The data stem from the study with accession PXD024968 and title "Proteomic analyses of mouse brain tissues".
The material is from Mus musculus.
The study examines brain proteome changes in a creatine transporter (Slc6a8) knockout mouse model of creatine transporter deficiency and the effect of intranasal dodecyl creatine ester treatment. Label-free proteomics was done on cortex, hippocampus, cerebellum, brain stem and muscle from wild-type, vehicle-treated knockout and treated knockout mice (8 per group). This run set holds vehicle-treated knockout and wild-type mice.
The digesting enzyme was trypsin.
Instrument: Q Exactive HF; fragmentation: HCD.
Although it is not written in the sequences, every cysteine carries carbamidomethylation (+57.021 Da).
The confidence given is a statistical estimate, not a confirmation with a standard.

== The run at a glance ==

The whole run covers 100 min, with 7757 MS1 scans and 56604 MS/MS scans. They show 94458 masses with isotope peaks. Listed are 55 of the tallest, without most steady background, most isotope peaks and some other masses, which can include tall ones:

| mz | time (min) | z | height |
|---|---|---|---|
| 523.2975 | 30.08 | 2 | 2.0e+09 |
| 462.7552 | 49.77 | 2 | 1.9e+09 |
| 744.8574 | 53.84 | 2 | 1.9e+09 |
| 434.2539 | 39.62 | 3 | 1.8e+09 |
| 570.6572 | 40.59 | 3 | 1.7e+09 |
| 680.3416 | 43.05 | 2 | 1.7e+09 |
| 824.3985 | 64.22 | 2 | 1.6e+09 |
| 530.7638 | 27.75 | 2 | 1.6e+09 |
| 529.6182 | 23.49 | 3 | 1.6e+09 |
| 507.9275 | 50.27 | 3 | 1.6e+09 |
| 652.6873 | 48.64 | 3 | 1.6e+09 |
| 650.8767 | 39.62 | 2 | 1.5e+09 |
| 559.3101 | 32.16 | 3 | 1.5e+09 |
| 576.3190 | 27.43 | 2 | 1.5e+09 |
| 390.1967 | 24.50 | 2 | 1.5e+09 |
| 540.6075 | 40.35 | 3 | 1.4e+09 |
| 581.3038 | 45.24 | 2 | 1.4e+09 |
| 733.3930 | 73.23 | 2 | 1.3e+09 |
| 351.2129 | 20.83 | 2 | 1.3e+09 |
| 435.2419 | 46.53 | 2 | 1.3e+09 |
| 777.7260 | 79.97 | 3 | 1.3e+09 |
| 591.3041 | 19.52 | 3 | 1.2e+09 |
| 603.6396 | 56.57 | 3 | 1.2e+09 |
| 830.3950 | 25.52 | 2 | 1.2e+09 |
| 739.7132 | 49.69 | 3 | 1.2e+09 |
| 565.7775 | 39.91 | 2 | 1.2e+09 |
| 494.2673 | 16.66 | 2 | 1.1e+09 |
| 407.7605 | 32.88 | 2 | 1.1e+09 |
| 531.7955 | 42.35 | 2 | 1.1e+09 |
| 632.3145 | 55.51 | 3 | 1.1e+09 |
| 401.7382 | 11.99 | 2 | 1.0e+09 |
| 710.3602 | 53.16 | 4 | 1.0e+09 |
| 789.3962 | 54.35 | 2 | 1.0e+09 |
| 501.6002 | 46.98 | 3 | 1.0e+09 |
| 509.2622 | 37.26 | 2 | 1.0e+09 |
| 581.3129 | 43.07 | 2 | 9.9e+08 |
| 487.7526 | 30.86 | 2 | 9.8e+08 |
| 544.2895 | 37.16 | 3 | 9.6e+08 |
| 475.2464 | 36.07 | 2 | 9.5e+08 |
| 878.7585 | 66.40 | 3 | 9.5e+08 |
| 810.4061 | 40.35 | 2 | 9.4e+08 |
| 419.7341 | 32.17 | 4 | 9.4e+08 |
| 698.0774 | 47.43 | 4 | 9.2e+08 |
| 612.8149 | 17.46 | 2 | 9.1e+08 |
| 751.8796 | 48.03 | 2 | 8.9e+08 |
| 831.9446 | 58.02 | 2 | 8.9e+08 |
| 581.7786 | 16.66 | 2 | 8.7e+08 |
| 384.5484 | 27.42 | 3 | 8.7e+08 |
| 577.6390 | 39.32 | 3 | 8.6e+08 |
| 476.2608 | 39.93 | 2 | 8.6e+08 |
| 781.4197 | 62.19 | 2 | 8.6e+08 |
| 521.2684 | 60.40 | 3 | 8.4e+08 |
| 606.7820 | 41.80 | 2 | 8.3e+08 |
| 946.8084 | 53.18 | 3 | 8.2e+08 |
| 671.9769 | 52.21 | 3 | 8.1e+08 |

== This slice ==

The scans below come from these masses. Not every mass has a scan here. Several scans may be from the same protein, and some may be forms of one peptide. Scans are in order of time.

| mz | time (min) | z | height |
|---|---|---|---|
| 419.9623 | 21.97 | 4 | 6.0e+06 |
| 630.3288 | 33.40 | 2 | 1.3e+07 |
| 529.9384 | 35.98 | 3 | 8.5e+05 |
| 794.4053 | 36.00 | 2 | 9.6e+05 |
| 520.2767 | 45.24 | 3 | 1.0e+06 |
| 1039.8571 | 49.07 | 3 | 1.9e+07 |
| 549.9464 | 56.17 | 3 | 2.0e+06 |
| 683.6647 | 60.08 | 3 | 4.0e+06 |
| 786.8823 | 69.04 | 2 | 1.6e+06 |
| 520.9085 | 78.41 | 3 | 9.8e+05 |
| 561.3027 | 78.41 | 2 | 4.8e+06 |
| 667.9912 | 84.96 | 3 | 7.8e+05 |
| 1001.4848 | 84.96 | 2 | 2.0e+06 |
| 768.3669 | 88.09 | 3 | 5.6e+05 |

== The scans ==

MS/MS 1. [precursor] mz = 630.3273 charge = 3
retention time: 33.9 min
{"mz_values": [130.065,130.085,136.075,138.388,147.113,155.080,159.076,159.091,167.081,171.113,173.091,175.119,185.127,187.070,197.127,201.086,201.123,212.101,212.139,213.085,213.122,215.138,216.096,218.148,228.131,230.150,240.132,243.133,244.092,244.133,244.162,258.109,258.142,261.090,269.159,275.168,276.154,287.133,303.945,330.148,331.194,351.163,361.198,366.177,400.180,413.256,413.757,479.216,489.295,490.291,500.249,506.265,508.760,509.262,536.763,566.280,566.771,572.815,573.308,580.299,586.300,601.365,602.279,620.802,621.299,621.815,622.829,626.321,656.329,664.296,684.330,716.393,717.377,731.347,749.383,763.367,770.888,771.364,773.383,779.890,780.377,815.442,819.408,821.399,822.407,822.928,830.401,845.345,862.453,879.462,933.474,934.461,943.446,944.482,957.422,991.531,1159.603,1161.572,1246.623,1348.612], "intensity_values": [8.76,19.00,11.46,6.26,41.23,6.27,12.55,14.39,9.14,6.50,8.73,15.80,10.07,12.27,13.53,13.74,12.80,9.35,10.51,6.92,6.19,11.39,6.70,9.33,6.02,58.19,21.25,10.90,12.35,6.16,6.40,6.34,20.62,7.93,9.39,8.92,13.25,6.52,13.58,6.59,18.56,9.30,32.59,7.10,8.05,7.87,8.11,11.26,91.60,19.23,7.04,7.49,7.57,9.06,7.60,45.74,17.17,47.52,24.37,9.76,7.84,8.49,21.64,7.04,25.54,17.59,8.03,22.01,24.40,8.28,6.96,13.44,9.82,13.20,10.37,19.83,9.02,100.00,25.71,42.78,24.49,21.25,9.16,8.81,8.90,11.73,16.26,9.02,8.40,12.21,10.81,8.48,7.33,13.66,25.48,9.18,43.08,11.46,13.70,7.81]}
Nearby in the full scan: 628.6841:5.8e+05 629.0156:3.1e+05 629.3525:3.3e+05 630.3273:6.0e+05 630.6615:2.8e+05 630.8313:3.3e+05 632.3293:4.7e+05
Fragment matches: 130.085: y1-NH3, 147.113: y1, 212.139: b2-H2O, 213.122: b2-NH3, 230.150: b2, 258.142: y2-H2O, 276.154: y2, 331.194: b3, 400.180: internal PNTS, 506.265: y4, 580.299: y10^2, 621.299: y5, 626.321: b6-NH3, 749.383: y6, 770.888: y14-H2O^2, 771.364: y14-NH3^2, 779.890: y14^2, 821.399: y15-H2O^2, 830.401: y15^2, 862.453: y7, 991.531: y8, 1159.603: y10, 1246.623: y11
Call: TKTPNTSPAELKDMVEK 0.99
From: Vitamin D-binding protein (Gc, P21614)

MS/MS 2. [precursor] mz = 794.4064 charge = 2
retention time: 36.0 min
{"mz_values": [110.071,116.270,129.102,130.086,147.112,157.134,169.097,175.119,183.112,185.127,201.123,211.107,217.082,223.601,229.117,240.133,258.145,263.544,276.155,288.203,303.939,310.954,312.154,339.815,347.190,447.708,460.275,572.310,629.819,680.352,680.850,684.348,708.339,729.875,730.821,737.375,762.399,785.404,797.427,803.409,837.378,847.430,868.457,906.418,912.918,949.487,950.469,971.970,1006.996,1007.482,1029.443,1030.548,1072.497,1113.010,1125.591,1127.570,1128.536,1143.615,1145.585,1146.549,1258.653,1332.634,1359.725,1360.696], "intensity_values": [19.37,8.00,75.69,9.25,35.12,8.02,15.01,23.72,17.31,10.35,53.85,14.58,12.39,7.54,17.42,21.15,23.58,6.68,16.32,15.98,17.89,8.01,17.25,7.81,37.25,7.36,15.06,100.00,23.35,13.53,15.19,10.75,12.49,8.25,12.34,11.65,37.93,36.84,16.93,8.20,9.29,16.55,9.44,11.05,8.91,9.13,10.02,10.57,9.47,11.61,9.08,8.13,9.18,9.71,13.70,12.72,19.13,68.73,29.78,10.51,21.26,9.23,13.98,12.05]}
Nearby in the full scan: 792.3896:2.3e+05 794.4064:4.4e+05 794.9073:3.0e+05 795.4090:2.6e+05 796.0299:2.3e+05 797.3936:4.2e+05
Fragment matches: 129.102: y1-H2O, 130.086: y1-NH3, 147.112: y1, 157.134: internal LA-CO, 169.097: internal PA, 185.127: internal LA, 201.123: a2, 211.107: b2-H2O, 217.082: internal TD, 229.117: b2, 258.145: y2-H2O, 276.155: y2, 312.154: b3-H2O, 347.190: y3, 460.275: y4, 572.310: y10^2, 629.819: y11^2, 680.352: y12^2, 680.850: y12^2 isotope, 684.348: internal PAKCNL, 729.875: y13^2, 785.404: precursor-H2O^2, 847.430: y7, 1125.591: y10-H2O, 1128.536: b10, 1143.615: y10, 1258.653: y11
Call: EVTDPAKCNLLAEK 0.99
From: Alpha-2-HS-glycoprotein (Ahsg, P29699)

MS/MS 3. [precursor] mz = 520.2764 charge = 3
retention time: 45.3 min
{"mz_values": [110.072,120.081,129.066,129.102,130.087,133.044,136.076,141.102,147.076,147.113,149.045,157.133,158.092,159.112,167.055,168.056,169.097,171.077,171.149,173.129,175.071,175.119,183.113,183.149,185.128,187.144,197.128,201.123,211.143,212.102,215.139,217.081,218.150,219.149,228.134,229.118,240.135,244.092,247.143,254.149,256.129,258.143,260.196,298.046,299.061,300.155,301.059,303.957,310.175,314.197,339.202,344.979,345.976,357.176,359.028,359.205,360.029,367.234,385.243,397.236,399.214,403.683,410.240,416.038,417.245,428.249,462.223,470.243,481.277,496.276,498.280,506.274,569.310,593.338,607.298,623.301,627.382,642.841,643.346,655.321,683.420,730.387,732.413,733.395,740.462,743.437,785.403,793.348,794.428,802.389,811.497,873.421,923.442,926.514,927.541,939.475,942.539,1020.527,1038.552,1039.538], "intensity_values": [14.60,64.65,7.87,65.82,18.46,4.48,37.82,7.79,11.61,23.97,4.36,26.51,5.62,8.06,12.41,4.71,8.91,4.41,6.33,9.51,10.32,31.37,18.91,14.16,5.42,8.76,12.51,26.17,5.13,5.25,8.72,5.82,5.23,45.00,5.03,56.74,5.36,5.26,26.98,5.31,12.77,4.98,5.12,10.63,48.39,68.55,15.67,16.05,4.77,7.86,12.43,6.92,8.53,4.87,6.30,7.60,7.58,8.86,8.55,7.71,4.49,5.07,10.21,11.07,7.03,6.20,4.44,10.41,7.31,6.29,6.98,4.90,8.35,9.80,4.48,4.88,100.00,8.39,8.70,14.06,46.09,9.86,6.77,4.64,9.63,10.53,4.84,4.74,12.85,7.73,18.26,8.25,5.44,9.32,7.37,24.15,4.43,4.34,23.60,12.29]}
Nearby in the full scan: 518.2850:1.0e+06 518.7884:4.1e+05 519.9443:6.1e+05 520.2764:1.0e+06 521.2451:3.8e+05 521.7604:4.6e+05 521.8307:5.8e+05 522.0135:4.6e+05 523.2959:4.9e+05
Fragment matches: none made
Call: unidentified

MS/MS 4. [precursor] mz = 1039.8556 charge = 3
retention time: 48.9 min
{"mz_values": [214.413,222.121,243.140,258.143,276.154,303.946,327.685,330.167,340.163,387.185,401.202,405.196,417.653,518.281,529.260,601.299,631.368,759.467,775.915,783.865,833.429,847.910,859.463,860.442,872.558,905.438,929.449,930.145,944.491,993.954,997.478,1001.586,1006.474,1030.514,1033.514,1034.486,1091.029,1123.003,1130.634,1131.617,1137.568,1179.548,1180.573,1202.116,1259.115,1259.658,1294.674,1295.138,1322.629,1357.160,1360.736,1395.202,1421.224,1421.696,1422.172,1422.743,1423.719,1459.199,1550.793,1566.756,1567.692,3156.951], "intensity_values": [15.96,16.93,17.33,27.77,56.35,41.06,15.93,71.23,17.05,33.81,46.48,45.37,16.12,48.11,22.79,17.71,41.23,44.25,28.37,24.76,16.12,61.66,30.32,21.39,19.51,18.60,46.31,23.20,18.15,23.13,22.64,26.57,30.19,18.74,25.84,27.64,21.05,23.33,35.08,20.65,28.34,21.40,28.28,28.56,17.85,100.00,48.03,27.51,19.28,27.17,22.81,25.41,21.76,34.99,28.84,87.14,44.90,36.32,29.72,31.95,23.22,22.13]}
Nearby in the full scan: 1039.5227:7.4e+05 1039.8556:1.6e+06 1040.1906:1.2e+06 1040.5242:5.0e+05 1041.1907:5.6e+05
Fragment matches: 401.202: b4, 529.260: b5, 775.915: b14^2, 1033.514: precursor-H2O^3, 1180.573: b21^2, 1259.658: b12-H2O, 1294.674: y22^2, 1322.629: b23^2, 1550.793: b14, 1566.756: y13
Call: AELSQKIGELHACIEASHQEQRQVQAR isolated at M+1 0.10 or AELSQKIGELHACIEASHQ(+0.98)EQRQVQAR 0.10 or AELSQKIGELHACIEASHQEQ(+0.98)RQVQAR 0.10 or AELSQKIGELHACIEASHQEQRQ(+0.98)VQAR 0.05
Either deamidation, or the instrument picked a heavier isotope.
From: Nuclear mitotic apparatus protein 1 (Numa1, E9Q7G0), if the peptide is right

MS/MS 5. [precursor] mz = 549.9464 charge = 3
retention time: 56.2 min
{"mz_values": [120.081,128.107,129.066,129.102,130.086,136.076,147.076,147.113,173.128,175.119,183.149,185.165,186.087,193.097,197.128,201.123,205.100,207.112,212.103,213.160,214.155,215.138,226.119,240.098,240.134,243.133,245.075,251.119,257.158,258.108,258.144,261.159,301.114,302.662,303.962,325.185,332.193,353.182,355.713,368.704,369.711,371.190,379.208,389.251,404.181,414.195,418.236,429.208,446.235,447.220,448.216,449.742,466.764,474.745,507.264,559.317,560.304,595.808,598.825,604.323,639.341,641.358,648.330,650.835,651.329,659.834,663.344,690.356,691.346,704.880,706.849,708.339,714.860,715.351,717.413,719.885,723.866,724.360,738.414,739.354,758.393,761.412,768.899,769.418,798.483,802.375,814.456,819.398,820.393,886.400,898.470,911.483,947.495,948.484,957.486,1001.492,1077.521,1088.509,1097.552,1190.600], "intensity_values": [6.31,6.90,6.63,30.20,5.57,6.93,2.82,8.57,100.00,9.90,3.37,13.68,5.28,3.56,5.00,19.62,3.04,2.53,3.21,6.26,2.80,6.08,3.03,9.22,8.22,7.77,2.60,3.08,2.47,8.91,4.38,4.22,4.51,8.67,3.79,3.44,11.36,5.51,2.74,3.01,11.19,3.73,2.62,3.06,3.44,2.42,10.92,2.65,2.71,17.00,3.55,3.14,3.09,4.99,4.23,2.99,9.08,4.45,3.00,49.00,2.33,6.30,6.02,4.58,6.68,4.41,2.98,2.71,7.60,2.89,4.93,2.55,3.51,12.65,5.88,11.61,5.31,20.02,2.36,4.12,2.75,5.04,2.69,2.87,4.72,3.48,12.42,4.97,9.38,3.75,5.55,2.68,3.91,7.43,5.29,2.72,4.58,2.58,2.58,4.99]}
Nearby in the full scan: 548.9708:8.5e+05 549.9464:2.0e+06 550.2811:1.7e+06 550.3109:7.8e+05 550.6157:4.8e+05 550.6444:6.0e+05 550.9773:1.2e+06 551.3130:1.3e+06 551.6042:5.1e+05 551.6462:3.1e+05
Fragment matches: 129.102: y1-H2O, 130.086: y1-NH3, 147.113: y1, 173.128: a2, 201.123: b2, 258.144: y2-NH3, 301.114: internal N(+0.98)GQ, 332.193: y3, 353.182: internal IEQ-H2O, 371.190: internal IEQ, 414.195: internal LN(+0.98)GQ, 429.208: y4-H2O, 447.220: y4, 474.745: y8^2, 560.304: y5, 595.808: y10^2, 650.835: y11-H2O^2, 651.329: y11-NH3^2, 659.834: y11^2, 691.346: y6, 715.351: y12-H2O^2, 724.360: y12^2, 802.375: y7-H2O, 820.393: y7, 948.484: y8, 957.486: b8, 1077.521: y9, 1190.600: y10
Call: SIEQLEKEMLN(+0.98)GQK 0.98
From: Glycerol-3-phosphate dehydrogenase [NAD(+)], cytoplasmic (Gpd1, P13707)

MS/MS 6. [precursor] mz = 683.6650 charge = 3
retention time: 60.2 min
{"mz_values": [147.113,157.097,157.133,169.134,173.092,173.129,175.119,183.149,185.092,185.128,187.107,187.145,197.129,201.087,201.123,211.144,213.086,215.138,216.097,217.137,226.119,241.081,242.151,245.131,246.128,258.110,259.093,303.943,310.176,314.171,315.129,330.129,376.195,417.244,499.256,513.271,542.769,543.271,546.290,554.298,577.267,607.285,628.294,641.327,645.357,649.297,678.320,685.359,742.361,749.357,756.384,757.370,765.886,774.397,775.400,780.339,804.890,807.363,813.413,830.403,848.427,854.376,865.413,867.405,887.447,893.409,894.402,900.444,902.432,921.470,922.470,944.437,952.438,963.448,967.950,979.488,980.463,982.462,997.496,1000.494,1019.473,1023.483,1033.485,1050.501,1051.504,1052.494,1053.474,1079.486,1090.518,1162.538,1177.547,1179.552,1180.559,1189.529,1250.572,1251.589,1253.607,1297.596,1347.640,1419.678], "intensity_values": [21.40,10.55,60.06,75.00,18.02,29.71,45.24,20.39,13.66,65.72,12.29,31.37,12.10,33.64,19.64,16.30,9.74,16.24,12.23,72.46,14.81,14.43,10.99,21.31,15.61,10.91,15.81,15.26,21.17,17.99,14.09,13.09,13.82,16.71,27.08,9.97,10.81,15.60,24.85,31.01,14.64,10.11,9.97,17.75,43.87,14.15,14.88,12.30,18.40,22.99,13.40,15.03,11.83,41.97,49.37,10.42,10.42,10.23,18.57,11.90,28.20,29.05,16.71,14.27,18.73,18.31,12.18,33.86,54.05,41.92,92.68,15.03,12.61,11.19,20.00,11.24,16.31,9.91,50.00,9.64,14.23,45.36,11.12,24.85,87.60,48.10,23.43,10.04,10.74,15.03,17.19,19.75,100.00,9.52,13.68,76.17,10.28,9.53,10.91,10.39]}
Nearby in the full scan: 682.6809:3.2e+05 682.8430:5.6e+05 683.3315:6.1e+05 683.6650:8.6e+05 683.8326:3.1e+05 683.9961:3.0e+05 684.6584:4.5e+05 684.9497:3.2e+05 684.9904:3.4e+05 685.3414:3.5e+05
Fragment matches: none made
Call: none found

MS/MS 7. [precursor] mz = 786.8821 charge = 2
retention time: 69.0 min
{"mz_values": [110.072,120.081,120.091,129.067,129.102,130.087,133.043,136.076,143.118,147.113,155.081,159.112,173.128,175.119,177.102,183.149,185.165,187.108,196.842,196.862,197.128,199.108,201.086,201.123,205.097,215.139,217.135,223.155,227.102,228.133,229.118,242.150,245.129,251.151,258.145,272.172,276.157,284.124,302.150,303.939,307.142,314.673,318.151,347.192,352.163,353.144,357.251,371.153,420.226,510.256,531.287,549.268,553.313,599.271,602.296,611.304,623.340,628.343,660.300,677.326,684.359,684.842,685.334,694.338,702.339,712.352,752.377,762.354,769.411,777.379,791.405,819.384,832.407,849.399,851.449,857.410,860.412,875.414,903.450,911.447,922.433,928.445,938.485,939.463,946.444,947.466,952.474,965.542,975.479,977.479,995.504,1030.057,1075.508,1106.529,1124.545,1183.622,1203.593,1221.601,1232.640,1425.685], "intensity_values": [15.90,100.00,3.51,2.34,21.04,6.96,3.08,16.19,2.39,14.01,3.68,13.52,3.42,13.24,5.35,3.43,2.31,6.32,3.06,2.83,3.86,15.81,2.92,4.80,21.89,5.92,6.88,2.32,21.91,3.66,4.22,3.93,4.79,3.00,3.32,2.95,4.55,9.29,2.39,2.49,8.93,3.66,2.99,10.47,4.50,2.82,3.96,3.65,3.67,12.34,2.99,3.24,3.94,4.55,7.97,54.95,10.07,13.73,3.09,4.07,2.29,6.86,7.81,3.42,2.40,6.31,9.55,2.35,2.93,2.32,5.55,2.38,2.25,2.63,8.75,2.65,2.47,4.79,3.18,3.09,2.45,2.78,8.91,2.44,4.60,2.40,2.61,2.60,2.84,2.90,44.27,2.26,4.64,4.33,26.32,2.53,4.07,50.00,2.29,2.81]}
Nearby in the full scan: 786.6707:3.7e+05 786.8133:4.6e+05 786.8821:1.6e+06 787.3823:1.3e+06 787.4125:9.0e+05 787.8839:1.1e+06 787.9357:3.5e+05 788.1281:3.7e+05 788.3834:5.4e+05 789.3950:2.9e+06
Fragment matches: 120.081: immonium F, 129.102: y1-H2O, 130.087: y1-NH3, 136.076: immonium Y, 147.113: y1, 159.112: internal SV-CO, 177.102: a2, 187.108: internal SV, 199.108: internal PE-CO, 201.086: internal AE, 201.123: internal VE-CO, 205.097: b2, 217.135: internal FP-CO, 227.102: internal PE, 229.118: internal VE, 245.129: internal FP, 258.145: y2-H2O, 276.157: y2, 284.124: internal PEG, 302.150: internal GFP, 347.192: y3, 352.163: b3, 371.153: internal PEGS, 510.256: y4, 599.271: internal PEGSVE, 602.296: y11-H2O^2, 611.304: y11^2, 623.340: y5, 684.842: y12^2, 752.377: y6, 851.449: y7, 938.485: y8, 995.504: y9, 1106.529: y10-H2O, 1124.545: y10, 1203.593: y11-H2O, 1221.601: y11, 1425.685: y13
Call: FGFPEGSVELYAEK 0.99
From: Small ribosomal subunit protein uS3 (Rps3, P62908)

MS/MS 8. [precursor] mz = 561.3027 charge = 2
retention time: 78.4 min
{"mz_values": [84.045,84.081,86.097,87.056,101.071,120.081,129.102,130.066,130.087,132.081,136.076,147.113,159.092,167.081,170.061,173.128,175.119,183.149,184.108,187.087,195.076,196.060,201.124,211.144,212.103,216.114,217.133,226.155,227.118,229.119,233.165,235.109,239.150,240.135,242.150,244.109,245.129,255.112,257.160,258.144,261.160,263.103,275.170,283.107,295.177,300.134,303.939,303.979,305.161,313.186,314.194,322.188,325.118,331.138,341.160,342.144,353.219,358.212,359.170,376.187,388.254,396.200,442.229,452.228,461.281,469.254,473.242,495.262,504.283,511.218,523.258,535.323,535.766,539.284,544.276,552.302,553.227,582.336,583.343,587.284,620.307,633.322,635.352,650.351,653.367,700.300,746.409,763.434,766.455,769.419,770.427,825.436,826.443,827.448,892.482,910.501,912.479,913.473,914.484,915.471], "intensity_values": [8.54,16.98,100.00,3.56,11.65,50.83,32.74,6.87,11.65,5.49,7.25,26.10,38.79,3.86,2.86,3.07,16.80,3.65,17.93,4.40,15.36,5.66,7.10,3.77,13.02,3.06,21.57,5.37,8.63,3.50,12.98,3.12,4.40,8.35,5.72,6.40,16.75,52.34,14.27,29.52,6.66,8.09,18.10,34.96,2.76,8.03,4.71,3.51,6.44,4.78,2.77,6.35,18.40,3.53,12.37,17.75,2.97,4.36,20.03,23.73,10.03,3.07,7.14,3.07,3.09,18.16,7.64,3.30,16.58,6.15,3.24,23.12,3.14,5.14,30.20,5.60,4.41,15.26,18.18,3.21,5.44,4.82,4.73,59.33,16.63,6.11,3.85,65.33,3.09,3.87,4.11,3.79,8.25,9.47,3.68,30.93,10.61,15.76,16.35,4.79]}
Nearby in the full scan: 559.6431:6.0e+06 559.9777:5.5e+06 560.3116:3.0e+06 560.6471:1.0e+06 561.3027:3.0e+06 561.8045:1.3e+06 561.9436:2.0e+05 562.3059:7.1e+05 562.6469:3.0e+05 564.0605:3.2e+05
Fragment matches: 84.045: immonium Q-NH3, 84.081: immonium K-NH3, 86.097: immonium L/I, 87.056: a1, 101.071: immonium Q, 120.081: immonium F, 129.102: y1-H2O, 130.087: y1-NH3, 147.113: y1, 184.108: a2, 195.076: b2-NH3, 201.124: internal LD-CO, 212.103: b2, 217.133: internal PF-CO, 229.119: internal LD, 233.165: internal FL-CO, 235.109: internal DF-CO, 242.150: internal LQ, 245.129: internal PF, 257.160: y2-H2O, 258.144: y2-NH3, 261.160: internal FL, 263.103: internal DF, 275.170: y2, 341.160: b3-H2O, 342.144: b3-NH3, 358.212: internal PFL, 359.170: b3, 376.187: internal FLD, 388.254: y3, 473.242: internal PFLD, 504.283: y8^2, 523.258: internal FLDF, 535.323: y4, 552.302: precursor-H2O^2, 587.284: b5, 620.307: internal PFLDF, 633.322: y5-NH3, 650.351: y5, 746.409: y6-NH3, 763.434: y6, 910.501: y7
Call: NPFLDFLQK 0.99
From: AMP deaminase 1 (Ampd1, Q3V1D3)

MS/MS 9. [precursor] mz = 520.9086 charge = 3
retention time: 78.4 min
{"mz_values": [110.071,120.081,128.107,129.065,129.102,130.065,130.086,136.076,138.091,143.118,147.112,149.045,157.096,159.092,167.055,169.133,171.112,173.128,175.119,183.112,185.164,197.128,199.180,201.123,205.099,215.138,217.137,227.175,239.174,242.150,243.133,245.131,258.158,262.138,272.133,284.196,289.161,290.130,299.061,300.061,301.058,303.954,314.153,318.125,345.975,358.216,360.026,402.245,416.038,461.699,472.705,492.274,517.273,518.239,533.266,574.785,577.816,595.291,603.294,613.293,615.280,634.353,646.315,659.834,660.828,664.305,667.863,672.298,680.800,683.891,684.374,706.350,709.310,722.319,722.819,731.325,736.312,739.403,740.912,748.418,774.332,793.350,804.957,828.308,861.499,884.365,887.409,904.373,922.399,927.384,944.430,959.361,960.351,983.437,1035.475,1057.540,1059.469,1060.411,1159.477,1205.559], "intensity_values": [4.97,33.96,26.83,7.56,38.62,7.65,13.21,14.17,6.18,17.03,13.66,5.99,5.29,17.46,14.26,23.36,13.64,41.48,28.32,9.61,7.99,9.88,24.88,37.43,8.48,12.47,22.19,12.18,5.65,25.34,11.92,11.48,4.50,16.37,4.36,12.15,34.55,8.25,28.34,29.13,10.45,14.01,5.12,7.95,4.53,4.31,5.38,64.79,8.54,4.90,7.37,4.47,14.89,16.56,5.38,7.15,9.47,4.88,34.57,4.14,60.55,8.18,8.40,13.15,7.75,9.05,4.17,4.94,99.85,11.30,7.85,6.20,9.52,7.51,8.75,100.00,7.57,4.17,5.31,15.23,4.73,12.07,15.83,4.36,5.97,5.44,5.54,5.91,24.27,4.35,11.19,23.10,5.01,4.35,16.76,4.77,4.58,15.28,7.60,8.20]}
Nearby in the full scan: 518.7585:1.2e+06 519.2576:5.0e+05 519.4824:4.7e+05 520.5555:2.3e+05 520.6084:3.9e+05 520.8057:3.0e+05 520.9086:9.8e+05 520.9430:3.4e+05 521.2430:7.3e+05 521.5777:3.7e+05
Fragment matches: 120.081: immonium F, 143.118: internal IG-CO, 159.092: immonium W, 171.112: internal IG, 173.128: a2, 175.119: y1, 183.112: b2-H2O, 201.123: b2, 272.133: y3-NH3, 289.161: y3, 290.130: internal MW-CO, 314.153: b3-H2O, 318.125: internal MW, 402.245: y4, 472.705: y8^2, 517.273: y5, 518.239: b4, 615.280: y10^2, 646.315: y6, 680.800: y11^2, 722.319: y12-H2O^2, 722.819: y12-H2O^2 isotope, 731.325: y12^2, 927.384: y8-NH3, 1159.477: b9
Call: VTMWVFEEDIGGR with a sodium ion in place of a proton (+21.982 Da); the site is not settled 0.90
From: Glycerol-3-phosphate dehydrogenase [NAD(+)], cytoplasmic (Gpd1, P13707)

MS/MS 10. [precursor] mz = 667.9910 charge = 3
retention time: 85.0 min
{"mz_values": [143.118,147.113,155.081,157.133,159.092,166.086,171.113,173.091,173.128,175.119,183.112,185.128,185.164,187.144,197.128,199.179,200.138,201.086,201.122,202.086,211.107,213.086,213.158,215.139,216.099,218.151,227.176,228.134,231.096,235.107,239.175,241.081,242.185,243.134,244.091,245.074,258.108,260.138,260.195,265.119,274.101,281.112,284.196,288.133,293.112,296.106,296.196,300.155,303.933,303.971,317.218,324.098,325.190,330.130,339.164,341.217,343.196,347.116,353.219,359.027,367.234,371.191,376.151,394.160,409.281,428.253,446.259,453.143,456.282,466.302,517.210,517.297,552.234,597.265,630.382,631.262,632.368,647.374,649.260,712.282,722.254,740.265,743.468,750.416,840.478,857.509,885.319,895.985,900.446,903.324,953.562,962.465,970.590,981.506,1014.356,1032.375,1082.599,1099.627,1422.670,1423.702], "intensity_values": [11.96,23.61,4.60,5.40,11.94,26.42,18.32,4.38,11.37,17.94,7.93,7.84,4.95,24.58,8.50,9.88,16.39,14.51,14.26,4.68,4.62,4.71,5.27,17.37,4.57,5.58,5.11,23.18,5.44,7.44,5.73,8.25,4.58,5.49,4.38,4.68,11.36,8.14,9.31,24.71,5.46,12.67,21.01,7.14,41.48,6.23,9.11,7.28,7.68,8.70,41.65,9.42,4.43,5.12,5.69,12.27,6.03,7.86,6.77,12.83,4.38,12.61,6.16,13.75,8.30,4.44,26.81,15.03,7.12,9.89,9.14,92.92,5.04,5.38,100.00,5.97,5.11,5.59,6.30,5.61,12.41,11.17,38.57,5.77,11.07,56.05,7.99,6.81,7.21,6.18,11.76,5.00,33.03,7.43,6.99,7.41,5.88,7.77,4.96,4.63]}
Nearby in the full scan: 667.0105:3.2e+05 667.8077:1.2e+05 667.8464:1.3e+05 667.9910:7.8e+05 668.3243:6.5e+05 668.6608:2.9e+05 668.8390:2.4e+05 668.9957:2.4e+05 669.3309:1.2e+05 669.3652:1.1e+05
Fragment matches: 143.118: internal GL-CO, 147.113: y1, 157.133: internal IA-CO, 159.092: immonium W, 171.113: internal GL, 173.091: internal AE-CO, 185.128: internal IA, 199.179: internal LI-CO, 200.138: internal LN-CO, 201.086: internal AE, 213.086: internal ET-H2O, 215.139: internal EL-CO, 227.176: internal LI, 228.134: internal LN, 231.096: internal ET, 242.185: y2-H2O, 243.134: internal EL, 258.108: internal AEG, 260.138: internal TW-CO, 260.195: y2, 265.119: a2, 288.133: internal TW, 293.112: b2, 296.106: internal CY-CO, 300.155: internal EGL, 317.218: y3, 324.098: internal CY, 341.217: internal LNL, 347.116: internal WC, 371.191: internal IAEG, 376.151: b3-H2O, 394.160: b3, 428.253: y4-H2O, 446.259: y4, 453.143: internal CYE, 517.297: y5, 630.382: y6, 722.254: b5-H2O, 740.265: b5, 743.468: y7, 840.478: y8-NH3, 857.509: y8, 885.319: b6-H2O, 903.324: b6, 953.562: y9-NH3, 970.590: y9, 1014.356: b7-H2O, 1032.375: b7, 1082.599: y10-NH3, 1099.627: y10
Call: YETWCYELNLIAEGLK 0.99
From: AMP deaminase 1 (Ampd1, Q3V1D3)

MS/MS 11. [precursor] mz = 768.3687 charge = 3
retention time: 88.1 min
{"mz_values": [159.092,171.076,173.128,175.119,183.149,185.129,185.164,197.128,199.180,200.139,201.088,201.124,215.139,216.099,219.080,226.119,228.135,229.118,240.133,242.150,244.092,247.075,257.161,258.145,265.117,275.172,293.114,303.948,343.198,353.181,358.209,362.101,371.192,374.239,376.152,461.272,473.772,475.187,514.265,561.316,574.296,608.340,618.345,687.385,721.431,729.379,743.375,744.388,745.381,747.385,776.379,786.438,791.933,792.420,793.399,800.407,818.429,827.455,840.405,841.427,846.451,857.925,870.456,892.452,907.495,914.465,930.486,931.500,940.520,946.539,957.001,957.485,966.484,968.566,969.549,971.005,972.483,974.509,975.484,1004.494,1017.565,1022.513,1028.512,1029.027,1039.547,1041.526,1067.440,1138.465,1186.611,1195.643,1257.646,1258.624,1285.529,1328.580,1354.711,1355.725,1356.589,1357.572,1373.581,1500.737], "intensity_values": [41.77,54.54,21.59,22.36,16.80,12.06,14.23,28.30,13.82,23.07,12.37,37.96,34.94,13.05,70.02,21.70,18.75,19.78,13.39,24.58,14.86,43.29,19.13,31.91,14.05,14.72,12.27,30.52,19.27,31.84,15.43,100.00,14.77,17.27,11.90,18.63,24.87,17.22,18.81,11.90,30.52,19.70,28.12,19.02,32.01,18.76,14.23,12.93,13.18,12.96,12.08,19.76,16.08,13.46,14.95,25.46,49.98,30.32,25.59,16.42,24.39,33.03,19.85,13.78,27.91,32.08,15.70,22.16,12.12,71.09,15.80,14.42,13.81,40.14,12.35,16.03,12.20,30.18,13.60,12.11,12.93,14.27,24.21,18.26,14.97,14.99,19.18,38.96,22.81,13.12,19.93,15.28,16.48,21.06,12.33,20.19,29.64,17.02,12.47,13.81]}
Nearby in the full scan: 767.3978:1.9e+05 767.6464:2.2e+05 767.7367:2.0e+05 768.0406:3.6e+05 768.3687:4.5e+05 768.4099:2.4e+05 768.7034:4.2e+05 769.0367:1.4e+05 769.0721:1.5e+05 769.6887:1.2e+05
Relative to scan 10, the neutral mass is about 301.13 Da heavier. Recurring here: scan 10's b2. Moved by the same mass: scan 10's y2 to 561.316 (y5 here), y3 to 618.345 (y6 here), y4 to 747.385 (y7 here), y5 to 818.429 (y8 here), y6 to 931.500 (y9 here).
Fragment matches: 159.092: immonium W, 265.117: a2, 293.114: b2, 376.152: b3-H2O, 561.316: y5, 618.345: y6, 729.379: y7-H2O, 747.385: y7, 800.407: y8-H2O, 818.429: y8, 914.465: y9-NH3, 931.500: y9
Call: YETWCYELNLIAEGLKATE 0.90
From: AMP deaminase 1 (Ampd1, Q3V1D3)

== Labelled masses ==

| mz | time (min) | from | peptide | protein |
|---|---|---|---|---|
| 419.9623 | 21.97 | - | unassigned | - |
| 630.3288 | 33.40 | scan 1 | TKTPNTSPAELKDMVEK | Gc |
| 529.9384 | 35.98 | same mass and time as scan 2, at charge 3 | EVTDPAKCNLLAEK | Ahsg |
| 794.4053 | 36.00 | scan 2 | EVTDPAKCNLLAEK | Ahsg |
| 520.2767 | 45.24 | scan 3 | unassigned | - |
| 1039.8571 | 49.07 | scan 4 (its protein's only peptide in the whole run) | AELSQKIGELHACIEASHQEQRQVQAR isolated at M+1 (only a guess) | Numa1, if the peptide is right (rests on one peptide) |
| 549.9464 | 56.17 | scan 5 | SIEQLEKEMLN(+0.98)GQK | Gpd1 |
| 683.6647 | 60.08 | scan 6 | unassigned | - |
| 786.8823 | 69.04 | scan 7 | FGFPEGSVELYAEK | Rps3 |
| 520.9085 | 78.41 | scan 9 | VTMWVFEEDIGGR with a sodium ion in place of a proton (+21.982 Da) (unlocalised) | Gpd1 |
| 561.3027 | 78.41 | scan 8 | NPFLDFLQK | Ampd1 |
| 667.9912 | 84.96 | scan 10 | YETWCYELNLIAEGLK | Ampd1 |
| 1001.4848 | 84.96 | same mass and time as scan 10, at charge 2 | YETWCYELNLIAEGLK | Ampd1 |
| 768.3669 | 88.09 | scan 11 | YETWCYELNLIAEGLKATE | Ampd1 |

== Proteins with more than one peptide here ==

- Scans 5 and 9: 2 peptides of Glycerol-3-phosphate dehydrogenase [NAD(+)], cytoplasmic (Gpd1, P13707). These scans cover residues 36-48 and 283-296 of its 349 residues.
- Scans 8, 10 and 11: 3 peptides of AMP deaminase 1 (Ampd1, Q3V1D3). These scans cover residues 630-638 and 727-745 of its 745 residues.